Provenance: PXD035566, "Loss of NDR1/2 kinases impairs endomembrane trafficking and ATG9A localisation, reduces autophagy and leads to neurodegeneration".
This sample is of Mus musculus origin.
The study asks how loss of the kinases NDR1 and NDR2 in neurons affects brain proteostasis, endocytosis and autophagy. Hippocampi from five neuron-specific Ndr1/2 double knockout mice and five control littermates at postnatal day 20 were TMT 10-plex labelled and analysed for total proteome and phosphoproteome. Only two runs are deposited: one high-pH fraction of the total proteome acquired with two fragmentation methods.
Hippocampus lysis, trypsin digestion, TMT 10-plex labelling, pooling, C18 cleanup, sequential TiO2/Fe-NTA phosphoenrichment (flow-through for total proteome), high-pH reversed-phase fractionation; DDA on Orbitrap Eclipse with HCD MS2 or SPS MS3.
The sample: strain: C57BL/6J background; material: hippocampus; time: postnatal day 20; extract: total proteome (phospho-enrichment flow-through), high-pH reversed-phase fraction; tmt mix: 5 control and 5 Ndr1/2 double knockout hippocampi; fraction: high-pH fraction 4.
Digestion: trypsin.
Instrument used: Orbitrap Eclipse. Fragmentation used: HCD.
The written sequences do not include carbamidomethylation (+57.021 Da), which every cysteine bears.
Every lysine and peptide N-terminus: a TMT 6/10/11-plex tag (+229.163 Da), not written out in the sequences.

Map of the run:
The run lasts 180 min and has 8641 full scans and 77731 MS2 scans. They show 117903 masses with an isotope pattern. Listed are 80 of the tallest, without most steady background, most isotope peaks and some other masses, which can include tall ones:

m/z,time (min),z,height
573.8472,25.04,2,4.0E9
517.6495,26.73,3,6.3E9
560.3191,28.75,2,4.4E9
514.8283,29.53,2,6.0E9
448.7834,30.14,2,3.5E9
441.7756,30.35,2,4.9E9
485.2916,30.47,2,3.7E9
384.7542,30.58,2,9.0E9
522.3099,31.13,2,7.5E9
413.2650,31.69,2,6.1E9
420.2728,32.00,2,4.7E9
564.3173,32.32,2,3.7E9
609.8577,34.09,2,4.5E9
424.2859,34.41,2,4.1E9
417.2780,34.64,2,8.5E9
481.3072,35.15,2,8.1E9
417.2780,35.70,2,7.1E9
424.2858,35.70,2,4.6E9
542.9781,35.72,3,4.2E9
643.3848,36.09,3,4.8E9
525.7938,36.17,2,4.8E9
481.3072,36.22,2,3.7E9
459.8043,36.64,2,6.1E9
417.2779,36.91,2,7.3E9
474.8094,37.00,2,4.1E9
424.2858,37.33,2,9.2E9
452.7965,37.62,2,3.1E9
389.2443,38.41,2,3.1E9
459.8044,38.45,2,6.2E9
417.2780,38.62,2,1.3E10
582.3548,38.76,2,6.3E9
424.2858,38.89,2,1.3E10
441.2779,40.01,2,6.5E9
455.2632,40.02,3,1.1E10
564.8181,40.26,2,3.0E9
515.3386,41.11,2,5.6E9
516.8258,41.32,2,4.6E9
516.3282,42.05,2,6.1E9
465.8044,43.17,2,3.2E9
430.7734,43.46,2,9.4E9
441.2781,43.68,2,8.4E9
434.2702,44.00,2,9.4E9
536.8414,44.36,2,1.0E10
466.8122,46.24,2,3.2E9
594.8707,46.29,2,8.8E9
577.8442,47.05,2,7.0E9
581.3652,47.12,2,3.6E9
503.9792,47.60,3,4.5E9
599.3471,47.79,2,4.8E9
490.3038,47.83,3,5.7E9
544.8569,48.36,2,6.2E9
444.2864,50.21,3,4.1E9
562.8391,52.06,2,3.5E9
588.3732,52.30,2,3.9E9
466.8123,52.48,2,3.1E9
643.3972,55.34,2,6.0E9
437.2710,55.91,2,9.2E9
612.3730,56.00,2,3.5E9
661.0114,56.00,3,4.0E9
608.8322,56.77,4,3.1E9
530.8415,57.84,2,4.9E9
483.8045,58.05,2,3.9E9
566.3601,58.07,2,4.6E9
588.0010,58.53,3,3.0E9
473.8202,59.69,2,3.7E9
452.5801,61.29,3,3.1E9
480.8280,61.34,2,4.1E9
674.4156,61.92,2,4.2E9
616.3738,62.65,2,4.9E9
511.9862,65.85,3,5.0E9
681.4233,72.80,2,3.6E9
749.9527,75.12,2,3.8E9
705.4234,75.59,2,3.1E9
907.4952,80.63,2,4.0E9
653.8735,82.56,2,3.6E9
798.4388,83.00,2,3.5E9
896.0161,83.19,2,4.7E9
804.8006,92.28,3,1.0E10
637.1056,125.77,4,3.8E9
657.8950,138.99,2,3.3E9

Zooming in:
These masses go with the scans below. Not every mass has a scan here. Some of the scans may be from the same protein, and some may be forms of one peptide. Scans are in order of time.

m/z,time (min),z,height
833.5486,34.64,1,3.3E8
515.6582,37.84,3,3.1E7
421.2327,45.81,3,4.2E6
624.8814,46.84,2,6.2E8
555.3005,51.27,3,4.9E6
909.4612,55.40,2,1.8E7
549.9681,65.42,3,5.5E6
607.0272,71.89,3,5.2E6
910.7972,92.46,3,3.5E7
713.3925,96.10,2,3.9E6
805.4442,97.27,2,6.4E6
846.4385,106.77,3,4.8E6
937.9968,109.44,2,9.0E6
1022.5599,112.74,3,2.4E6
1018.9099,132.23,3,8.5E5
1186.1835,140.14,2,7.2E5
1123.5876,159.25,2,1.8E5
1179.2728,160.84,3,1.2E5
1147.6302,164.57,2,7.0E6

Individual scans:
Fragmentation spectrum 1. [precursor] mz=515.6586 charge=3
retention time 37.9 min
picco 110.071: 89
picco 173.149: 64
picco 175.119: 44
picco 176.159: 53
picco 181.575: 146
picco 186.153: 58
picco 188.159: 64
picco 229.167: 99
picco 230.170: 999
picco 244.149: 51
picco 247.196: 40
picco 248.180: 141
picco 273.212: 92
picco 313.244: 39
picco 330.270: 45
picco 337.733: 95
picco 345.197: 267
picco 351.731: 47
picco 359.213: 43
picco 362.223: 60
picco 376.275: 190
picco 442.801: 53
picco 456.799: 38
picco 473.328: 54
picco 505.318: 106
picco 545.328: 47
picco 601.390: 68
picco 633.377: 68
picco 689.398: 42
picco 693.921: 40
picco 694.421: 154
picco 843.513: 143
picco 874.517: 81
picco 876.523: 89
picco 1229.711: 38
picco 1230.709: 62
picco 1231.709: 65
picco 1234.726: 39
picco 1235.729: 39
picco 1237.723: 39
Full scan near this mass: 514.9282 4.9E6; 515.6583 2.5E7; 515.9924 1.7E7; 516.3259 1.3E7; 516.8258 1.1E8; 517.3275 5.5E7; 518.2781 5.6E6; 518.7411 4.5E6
Marked peaks:
y1 376.28
y2 505.32
y3 633.38
y5 843.51
b1 345.20
b2 2+ 351.73
b4 2+ 456.80
whole tag 230.17
Peptide: DKPLQEK
Estimated confidence: confident

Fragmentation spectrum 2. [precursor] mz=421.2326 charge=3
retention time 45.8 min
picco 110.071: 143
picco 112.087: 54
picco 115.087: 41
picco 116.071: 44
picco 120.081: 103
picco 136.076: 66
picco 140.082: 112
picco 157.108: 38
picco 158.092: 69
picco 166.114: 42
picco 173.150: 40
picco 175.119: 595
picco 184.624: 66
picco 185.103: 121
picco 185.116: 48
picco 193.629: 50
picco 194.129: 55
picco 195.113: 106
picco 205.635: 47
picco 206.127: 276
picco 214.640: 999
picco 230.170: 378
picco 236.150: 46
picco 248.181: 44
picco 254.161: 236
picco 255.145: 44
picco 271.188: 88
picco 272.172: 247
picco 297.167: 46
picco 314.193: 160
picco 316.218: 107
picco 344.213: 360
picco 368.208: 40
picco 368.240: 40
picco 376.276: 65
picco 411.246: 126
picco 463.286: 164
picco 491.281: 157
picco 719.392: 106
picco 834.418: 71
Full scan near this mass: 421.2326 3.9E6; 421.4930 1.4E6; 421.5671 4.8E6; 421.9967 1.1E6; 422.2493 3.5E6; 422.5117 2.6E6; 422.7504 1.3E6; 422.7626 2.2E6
Marked peaks:
y1 175.12
y2 2+ 166.11
y3 2+ 214.64
b1 344.21
b2 491.28
b4 719.39
b5 834.42
y1-H2O 157.11
y1-NH3 158.09
y2-NH3 314.19
y3-NH3 411.25
y3-NH3 2+ 206.13
a1 316.22
a2 463.29
internal-PR 254.16
imm(R-NH3) 112.09
imm(F) 120.08
whole tag 230.17
Peptide: NFLDDPRR
Estimated confidence: confident

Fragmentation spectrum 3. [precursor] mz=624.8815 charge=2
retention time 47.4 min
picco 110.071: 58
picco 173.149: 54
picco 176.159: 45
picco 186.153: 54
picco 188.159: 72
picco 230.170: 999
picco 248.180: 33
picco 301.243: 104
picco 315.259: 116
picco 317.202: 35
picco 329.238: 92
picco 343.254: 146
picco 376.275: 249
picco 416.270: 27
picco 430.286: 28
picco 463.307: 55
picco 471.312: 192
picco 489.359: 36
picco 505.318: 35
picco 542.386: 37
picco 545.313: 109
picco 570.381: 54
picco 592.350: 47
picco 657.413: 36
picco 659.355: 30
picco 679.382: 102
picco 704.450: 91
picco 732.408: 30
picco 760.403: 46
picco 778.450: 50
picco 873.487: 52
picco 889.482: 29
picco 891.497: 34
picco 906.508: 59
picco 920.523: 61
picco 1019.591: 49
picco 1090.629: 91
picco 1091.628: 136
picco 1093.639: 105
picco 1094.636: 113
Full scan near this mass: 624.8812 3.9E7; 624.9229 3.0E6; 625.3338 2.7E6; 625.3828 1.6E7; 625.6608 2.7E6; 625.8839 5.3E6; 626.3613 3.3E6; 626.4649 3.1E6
Marked peaks:
y1 376.28
y2 489.36
y5 704.45
y7 920.52
b1 329.24
b2 430.29
b3 545.31
b5 659.36
b6 760.40
b7 873.49
a1 301.24
a6 732.41
whole tag 230.17
Peptide: VTDGGTIK
Estimated confidence: fairly confident
Apparently also in the isolation window: IQVSSEK (2+, m/z 624.88): b2 471.31, y2 505.32, b3 570.38, y3 592.35, b4 657.41, y4 679.38, y5 778.45, y6 906.51

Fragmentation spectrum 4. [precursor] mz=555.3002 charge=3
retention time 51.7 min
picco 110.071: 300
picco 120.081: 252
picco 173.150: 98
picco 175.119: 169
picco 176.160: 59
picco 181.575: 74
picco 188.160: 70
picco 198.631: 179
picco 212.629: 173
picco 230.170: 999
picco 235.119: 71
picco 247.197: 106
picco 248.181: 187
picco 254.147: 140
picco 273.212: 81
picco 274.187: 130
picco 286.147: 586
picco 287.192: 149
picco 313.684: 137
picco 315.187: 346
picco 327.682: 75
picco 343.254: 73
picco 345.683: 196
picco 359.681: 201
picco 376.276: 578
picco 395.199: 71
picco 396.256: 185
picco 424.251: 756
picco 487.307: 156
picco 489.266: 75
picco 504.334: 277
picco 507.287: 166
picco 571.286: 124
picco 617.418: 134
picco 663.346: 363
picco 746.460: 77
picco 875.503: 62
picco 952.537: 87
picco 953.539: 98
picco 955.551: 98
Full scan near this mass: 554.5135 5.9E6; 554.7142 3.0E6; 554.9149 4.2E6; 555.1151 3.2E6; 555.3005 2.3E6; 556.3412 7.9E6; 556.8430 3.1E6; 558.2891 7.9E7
Marked peaks:
y1 376.28
y2 504.33
y3 617.42
y4 746.46
y5 875.50
b1 287.19
b2 424.25
b2 2+ 212.63
b3 571.29
b3 2+ 286.15
b4 2+ 359.68
b5 2+ 395.20
y2-NH3 487.31
b3-CH4SO 507.29
a2 396.26
imm(H) 110.07
imm(F) 120.08
whole tag 230.17
Peptide: GHM[+15.9949]FAEELQK
Estimated confidence: confident

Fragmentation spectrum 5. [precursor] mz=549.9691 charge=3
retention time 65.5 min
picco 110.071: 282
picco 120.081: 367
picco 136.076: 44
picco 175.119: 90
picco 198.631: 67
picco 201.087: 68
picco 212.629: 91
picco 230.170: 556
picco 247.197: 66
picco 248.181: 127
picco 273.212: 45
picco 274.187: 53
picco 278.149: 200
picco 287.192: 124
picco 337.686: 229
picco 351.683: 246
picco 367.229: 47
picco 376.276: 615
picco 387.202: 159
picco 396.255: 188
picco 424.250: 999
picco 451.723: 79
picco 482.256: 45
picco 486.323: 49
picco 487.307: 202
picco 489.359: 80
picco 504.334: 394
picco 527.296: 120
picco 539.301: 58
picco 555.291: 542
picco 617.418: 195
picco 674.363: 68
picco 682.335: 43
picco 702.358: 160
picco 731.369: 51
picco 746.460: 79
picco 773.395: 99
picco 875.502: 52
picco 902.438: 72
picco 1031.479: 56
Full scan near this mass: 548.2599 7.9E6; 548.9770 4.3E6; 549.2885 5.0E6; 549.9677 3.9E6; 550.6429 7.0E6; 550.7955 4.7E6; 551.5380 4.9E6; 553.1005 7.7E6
Against scan 4, this peptide measures about 15.99 Da lighter. Shared peaks include that scan's b1, b2, b2 2+, y1, y2, y3, y4 and y5. Moved by the same mass, divided by the ion's charge: that scan's b3 to 555.29, b3 2+ to 278.15, b4 2+ to 351.68, b5 2+ to 387.20.
Marked peaks:
y1 376.28
y2 504.33
y3 617.42
y4 746.46
y5 875.50
b1 287.19
b2 424.25
b2 2+ 212.63
b3 555.29
b3 2+ 278.15
b4 702.36
b4 2+ 351.68
b5 773.40
b5 2+ 387.20
b6 902.44
b6 2+ 451.72
b7 1031.48
y2-H2O 486.32
y2-NH3 487.31
a2 396.26
a3 527.30
a4 674.36
internal-AE 201.09
imm(H) 110.07
imm(F) 120.08
whole tag 230.17
Peptide: GHMFAEELQK
Estimated confidence: confident

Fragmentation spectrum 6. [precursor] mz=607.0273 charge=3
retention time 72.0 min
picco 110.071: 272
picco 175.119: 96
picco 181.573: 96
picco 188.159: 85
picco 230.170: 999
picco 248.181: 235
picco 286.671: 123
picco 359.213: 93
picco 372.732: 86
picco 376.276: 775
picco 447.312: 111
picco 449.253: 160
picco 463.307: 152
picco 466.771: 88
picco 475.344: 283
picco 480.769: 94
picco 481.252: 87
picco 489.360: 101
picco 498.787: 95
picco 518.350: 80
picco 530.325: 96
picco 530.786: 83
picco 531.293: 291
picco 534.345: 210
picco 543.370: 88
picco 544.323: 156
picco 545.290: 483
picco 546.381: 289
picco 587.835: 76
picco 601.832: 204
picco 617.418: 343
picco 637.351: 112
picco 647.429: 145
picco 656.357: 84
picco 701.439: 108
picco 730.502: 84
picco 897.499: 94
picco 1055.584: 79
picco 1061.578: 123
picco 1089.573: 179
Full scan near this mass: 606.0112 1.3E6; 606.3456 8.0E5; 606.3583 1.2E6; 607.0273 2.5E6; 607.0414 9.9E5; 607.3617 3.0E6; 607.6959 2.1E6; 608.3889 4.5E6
Marked peaks:
y1 376.28
y2 475.34
y3 546.38
y4 617.42
y5 730.50
b3 2+ 286.67
b7 2+ 480.77
b8 1089.57
b8 2+ 545.29
b9 2+ 601.83
b10 2+ 637.35
b4-NH3 656.36
a8 1061.58
whole tag 230.17
Peptide: ARDTVTSELAAVK
Estimated confidence: confident

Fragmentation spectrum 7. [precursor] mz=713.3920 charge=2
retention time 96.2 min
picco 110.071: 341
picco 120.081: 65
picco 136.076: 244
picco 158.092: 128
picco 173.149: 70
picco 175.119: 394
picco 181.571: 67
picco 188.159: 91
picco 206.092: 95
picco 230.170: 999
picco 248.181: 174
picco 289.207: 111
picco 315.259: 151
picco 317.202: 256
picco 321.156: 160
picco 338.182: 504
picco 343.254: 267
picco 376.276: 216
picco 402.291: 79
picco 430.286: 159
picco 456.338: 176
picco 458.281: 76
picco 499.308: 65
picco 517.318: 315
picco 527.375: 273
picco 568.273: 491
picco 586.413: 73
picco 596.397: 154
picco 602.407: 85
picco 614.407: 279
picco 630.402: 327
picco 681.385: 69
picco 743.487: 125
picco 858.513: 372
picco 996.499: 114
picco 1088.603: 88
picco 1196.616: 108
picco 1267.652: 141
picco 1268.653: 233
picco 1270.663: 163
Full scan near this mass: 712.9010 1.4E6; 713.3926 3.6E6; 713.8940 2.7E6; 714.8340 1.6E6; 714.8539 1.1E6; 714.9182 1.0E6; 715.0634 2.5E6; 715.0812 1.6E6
Marked peaks:
y1 175.12
y2 338.18
y4 568.27
y8 996.50
b1 317.20
b2 430.29
b3 517.32
b4 630.40
b5 743.49
b6 858.51
b8 1088.60
y1-NH3 158.09
y2-NH3 321.16
b3-H2O 499.31
a1 289.21
a2 402.29
a4 602.41
imm(Y) 136.08
whole tag 230.17
Peptide: SLSLLDTEYR
Estimated confidence: confident

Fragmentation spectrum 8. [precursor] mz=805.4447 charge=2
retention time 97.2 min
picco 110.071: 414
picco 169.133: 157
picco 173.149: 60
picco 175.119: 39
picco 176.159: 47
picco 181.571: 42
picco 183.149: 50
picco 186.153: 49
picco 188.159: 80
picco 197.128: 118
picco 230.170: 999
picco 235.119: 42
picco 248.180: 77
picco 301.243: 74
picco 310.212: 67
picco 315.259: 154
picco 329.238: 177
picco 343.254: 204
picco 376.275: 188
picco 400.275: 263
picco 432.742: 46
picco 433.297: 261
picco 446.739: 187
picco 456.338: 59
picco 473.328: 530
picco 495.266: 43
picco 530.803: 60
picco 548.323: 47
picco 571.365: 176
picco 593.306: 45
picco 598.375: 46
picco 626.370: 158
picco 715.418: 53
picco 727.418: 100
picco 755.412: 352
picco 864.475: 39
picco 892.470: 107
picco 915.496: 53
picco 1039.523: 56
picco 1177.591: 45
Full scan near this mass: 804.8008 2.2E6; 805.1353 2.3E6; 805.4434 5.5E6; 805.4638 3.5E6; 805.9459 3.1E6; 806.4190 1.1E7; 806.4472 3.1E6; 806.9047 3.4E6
Marked peaks:
y1 376.28
y2 433.30
y3 548.32
y8 1039.52
b1 343.25
b2 456.34
b3 571.37
b5 715.42
b7 915.50
b9 1177.59
a1 315.26
whole tag 230.17
Peptide: LLDGSAEFDGK
Estimated confidence: confident

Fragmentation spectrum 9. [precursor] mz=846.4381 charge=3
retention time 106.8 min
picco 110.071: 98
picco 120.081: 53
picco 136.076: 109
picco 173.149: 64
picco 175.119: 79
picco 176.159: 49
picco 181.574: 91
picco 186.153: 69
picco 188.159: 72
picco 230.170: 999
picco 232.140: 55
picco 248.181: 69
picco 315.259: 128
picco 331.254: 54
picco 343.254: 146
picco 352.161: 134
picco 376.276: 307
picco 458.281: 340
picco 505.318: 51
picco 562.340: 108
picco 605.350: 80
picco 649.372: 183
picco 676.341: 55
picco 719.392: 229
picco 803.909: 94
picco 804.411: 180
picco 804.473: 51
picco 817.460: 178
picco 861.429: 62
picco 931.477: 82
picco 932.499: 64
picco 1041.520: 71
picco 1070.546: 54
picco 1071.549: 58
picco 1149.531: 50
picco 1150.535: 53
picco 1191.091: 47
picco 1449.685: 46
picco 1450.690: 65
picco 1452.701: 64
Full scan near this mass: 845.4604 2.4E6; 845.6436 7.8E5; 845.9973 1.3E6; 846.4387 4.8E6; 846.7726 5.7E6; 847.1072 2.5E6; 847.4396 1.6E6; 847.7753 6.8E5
Marked peaks:
y1 376.28
y2 505.32
y3 562.34
y4 649.37
y6 817.46
y13 2+ 861.43
b1 343.25
b2 458.28
b3 605.35
b4 719.39
b6 931.48
b11 2+ 803.91
b7-NH3 1070.55
a1 315.26
imm(F) 120.08
imm(Y) 136.08
whole tag 230.17
b11 2+ isotope 804.41
b7-NH3 isotope 1071.55
Peptide: LDFNPDRYLQDNPASGEK
Estimated confidence: confident

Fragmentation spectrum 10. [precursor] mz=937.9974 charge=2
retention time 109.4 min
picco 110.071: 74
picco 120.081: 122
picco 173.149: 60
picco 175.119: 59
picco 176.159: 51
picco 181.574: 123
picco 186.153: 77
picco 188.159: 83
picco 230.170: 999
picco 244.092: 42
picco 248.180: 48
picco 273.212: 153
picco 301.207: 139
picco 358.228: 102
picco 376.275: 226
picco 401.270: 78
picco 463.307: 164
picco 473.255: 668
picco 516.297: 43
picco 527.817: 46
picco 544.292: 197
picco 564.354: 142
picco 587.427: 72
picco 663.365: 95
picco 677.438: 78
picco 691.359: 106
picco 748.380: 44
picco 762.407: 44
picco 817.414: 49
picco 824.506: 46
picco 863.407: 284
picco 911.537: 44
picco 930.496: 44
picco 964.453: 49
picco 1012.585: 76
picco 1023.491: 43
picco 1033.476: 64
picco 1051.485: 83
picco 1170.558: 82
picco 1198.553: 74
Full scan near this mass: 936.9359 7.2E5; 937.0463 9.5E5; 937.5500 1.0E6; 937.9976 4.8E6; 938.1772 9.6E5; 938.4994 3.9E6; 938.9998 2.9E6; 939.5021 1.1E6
Marked peaks:
y1 376.28
y2 463.31
y3 564.35
y4 677.44
y5 824.51
y6 911.54
y7 1012.59
b1 301.21
b2 358.23
b3 473.26
b4 544.29
b5 691.36
b6 748.38
b7 863.41
b8 964.45
b9 1051.49
b10 1198.55
b9-H2O 1033.48
a1 273.21
a4 516.30
a5 663.37
a9 1023.49
a10 1170.56
internal-GDA 244.09
imm(F) 120.08
whole tag 230.17
Peptide: AGDAFGDTSFLTSK
Estimated confidence: confident

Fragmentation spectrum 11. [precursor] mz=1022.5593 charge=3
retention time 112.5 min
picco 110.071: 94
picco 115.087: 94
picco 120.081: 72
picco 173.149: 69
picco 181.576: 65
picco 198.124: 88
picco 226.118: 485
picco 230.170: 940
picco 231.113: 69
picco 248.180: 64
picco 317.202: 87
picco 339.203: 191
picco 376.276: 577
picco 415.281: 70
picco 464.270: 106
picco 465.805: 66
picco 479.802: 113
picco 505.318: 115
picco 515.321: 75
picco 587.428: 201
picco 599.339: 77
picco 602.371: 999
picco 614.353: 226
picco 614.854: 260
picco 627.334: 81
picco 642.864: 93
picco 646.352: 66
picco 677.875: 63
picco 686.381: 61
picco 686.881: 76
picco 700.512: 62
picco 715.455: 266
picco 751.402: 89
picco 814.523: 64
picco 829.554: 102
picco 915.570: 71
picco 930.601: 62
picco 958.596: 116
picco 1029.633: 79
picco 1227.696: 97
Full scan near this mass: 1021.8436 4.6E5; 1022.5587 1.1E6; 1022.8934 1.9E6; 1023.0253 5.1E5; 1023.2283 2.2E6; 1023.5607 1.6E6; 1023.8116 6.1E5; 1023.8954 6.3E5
Marked peaks:
y1 376.28
y2 505.32
y3 602.37
y4 715.46
y5 814.52
y6 915.57
b1 587.43
b2 700.51
b3 829.55
b3 2+ 415.28
b4 958.60
b4 2+ 479.80
b5 1029.63
b5 2+ 515.32
b7 2+ 646.35
b7-CH4SO 1227.70
a4 930.60
internal-PQ-CO 198.12
internal-PQ 226.12
internal-PQL 339.20
imm(F) 120.08
whole tag 230.17
Peptide: KIEEAM[+15.9949]DGSETPQLFTVLPEK
Estimated confidence: confident

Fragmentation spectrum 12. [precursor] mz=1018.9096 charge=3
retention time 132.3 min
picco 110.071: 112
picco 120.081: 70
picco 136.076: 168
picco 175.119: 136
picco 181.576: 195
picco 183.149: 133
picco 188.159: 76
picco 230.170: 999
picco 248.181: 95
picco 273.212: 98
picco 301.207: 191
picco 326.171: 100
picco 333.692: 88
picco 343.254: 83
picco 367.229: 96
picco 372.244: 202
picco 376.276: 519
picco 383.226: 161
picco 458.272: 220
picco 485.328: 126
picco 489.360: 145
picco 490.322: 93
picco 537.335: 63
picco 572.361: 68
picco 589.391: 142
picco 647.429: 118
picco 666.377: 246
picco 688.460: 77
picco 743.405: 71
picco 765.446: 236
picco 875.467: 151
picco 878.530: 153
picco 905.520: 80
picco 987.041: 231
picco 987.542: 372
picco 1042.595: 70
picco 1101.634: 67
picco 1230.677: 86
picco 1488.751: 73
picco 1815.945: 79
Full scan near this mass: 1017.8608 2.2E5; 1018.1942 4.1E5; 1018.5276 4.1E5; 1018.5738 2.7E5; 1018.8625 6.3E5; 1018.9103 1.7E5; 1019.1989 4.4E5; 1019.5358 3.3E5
Marked peaks:
y1 376.28
y2 489.36
y4 647.43
y5-NH3 2+ 372.24
whole tag 230.17
Peptide: SLTIRPALELQELDSPDDAIGTIK with an M+1 precursor
Estimated confidence: tentative

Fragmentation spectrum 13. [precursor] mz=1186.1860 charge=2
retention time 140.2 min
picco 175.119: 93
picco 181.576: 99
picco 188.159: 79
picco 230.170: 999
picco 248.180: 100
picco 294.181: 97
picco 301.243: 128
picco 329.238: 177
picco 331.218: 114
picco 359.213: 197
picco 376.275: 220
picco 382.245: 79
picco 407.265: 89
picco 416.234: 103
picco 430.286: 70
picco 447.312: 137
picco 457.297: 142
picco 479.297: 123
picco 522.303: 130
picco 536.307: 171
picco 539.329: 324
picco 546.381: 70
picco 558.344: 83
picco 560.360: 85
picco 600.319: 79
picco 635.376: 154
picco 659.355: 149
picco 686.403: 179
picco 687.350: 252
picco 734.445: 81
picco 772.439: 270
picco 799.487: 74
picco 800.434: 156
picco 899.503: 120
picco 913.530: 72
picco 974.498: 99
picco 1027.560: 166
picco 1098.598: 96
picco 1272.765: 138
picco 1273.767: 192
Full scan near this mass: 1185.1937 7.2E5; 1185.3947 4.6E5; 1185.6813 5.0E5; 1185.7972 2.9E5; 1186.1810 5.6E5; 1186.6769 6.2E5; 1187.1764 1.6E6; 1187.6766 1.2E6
Marked peaks:
y1 175.12
y5 539.33
y12 1272.77
b1 359.21
b2 416.23
b4 600.32
b5 687.35
b6 800.43
b7 899.50
b8 1027.56
b9 1098.60
y5-NH3 522.30
a1 331.22
a5 659.36
a6 772.44
internal-PPV 294.18
internal-PPVL 407.27
internal-PPVLE 536.31
internal-PPVLEV 635.38
whole tag 230.17
y12 isotope 1273.77
Peptide: EGPSSIVQAPPVLEVVPPLGR with an M+1 precursor
Estimated confidence: confident

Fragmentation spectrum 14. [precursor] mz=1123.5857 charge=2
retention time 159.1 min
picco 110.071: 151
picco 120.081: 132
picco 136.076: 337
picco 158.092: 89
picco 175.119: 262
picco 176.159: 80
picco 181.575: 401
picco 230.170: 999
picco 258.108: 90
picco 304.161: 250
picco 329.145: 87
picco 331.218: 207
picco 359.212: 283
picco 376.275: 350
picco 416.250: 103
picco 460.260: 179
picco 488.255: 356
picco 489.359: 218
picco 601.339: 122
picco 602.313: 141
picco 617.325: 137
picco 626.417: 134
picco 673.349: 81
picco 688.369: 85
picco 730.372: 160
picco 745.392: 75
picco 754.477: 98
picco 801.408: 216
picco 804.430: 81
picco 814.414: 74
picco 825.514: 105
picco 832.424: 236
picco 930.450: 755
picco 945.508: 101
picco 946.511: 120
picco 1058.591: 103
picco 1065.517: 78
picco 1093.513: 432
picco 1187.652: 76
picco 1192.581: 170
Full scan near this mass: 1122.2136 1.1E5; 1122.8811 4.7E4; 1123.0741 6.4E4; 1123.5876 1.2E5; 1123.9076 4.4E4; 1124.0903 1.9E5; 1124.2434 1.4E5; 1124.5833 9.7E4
Marked peaks:
y1 175.12
y2 304.16
y5 617.33
b1 359.21
b2 488.26
b3 601.34
b4 688.37
b5 745.39
b6 832.42
b7 945.51
b8 1058.59
y1-NH3 158.09
b6-H2O 814.41
a1 331.22
a2 460.26
a6 804.43
internal-QEA 329.15
whole tag 230.17
b7 isotope 946.51
Peptide: EELSGSLLQSVQEALEER
Estimated confidence: confident

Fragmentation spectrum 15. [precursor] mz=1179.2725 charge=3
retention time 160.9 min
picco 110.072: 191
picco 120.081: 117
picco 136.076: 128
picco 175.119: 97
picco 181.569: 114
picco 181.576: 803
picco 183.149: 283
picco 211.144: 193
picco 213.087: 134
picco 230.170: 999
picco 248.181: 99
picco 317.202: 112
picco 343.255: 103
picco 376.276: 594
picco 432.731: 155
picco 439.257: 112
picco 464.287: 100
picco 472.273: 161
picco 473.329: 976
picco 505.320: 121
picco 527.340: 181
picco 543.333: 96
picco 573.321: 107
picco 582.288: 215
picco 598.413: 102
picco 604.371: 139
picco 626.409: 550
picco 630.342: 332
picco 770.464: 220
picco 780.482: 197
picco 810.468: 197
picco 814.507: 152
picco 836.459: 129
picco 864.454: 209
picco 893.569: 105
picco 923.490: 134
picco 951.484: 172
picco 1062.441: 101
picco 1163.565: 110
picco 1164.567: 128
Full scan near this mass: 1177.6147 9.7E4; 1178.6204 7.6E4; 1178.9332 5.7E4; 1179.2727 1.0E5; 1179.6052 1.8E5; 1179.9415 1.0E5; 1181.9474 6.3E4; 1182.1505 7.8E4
Marked peaks:
y1 376.28
y2 473.33
y3 604.37
y5 814.51
b3 472.27
b4 573.32
b5 630.34
b7 864.45
b7 2+ 432.73
b8 951.48
b10 1163.57
b10 2+ 582.29
a7 836.46
a8 923.49
internal-DPLL 439.26
imm(H) 110.07
imm(F) 120.08
whole tag 230.17
b10 isotope 1164.57
Peptide: NGATGPHSPDPLLDEQAFGDLMDLPIMPK with an M+1 precursor
Estimated confidence: fairly confident

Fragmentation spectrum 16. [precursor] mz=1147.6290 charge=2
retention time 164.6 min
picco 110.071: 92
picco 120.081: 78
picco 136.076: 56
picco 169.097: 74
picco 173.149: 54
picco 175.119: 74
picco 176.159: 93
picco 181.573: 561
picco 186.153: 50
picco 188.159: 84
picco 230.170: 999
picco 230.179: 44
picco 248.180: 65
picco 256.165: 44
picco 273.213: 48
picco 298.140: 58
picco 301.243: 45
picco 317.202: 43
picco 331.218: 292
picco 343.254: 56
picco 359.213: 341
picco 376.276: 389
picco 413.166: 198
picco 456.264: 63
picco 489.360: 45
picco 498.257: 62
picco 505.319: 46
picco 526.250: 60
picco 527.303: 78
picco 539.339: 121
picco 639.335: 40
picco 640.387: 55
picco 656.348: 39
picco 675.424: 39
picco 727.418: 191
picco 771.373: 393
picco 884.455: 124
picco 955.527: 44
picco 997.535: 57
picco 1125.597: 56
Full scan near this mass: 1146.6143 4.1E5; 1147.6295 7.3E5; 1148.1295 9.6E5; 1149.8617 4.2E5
Marked peaks:
y1 376.28
y2 539.34
y3 640.39
y4 727.42
y6 955.53
b1 359.21
b2 456.26
b3 527.30
b4 656.35
b5 771.37
b6 884.46
b7 997.54
b8 1125.60
a1 331.22
internal-PA 169.10
internal-PAE 298.14
internal-PAED 413.17
internal-PAEDI 526.25
internal-PAEDIL 639.34
imm(Y) 136.08
whole tag 230.17
Peptide: EPAEDILQTLLDSTYK
Estimated confidence: confident

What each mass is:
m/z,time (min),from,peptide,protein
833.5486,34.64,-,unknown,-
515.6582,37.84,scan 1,DKPLQEK,Cyp51a1
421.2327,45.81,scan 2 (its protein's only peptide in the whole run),NFLDDPRR,Ccdc9 (rests on one peptide)
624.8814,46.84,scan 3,VTDGGTIK,Igsf21
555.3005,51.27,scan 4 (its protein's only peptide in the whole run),GHM[+15.9949]FAEELQK,Mmab (rests on one peptide)
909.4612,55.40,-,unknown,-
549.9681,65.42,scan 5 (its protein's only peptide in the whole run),GHMFAEELQK,Mmab (rests on one peptide)
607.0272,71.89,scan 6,ARDTVTSELAAVK,Map4k2
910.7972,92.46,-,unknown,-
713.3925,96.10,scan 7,SLSLLDTEYR,Igsf21
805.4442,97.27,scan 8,LLDGSAEFDGK,Igsf21
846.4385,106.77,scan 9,LDFNPDRYLQDNPASGEK,Cyp51a1
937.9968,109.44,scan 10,AGDAFGDTSFLTSK,Cdc42ep4
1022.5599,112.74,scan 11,KIEEAM[+15.9949]DGSETPQLFTVLPEK,Sf3b2
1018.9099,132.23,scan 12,SLTIRPALELQELDSPDDAIGTIK with an M+1 precursor (uncertain),"Map4k2, if the peptide is right"
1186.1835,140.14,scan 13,EGPSSIVQAPPVLEVVPPLGR with an M+1 precursor,Cdc42ep4
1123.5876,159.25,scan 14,EELSGSLLQSVQEALEER,Map4k2
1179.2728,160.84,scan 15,NGATGPHSPDPLLDEQAFGDLMDLPIMPK with an M+1 precursor,Cdc42ep4
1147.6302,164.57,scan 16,EPAEDILQTLLDSTYK,Cyp51a1

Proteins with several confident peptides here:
- Scans 1, 9 and 16: 3 peptides of Lanosterol 14-alpha demethylase (Cyp51a1, Q8K0C4). These scans cover residues 276-291, 330-336 and 419-436 of its 503 residues.
- Scans 3, 7 and 8: 3 peptides of Immunoglobulin superfamily member 21 (Igsf21, Q7TNR6). These scans cover residues 62-69, 228-237 and 385-395 of its 468 residues.
- Scans 6 and 14: 2 peptides of Mitogen-activated protein kinase kinase kinase kinase 2 (Map4k2, Q61161). These scans cover residues 33-45 and 362-379 of its 821 residues. Scan 12 may belong here too.
- Scans 10, 13 and 15: 3 peptides of Cdc42 effector protein 4 (Cdc42ep4, Q9JM96). These scans cover residues 43-56, 158-186 and 236-256 of its 349 residues.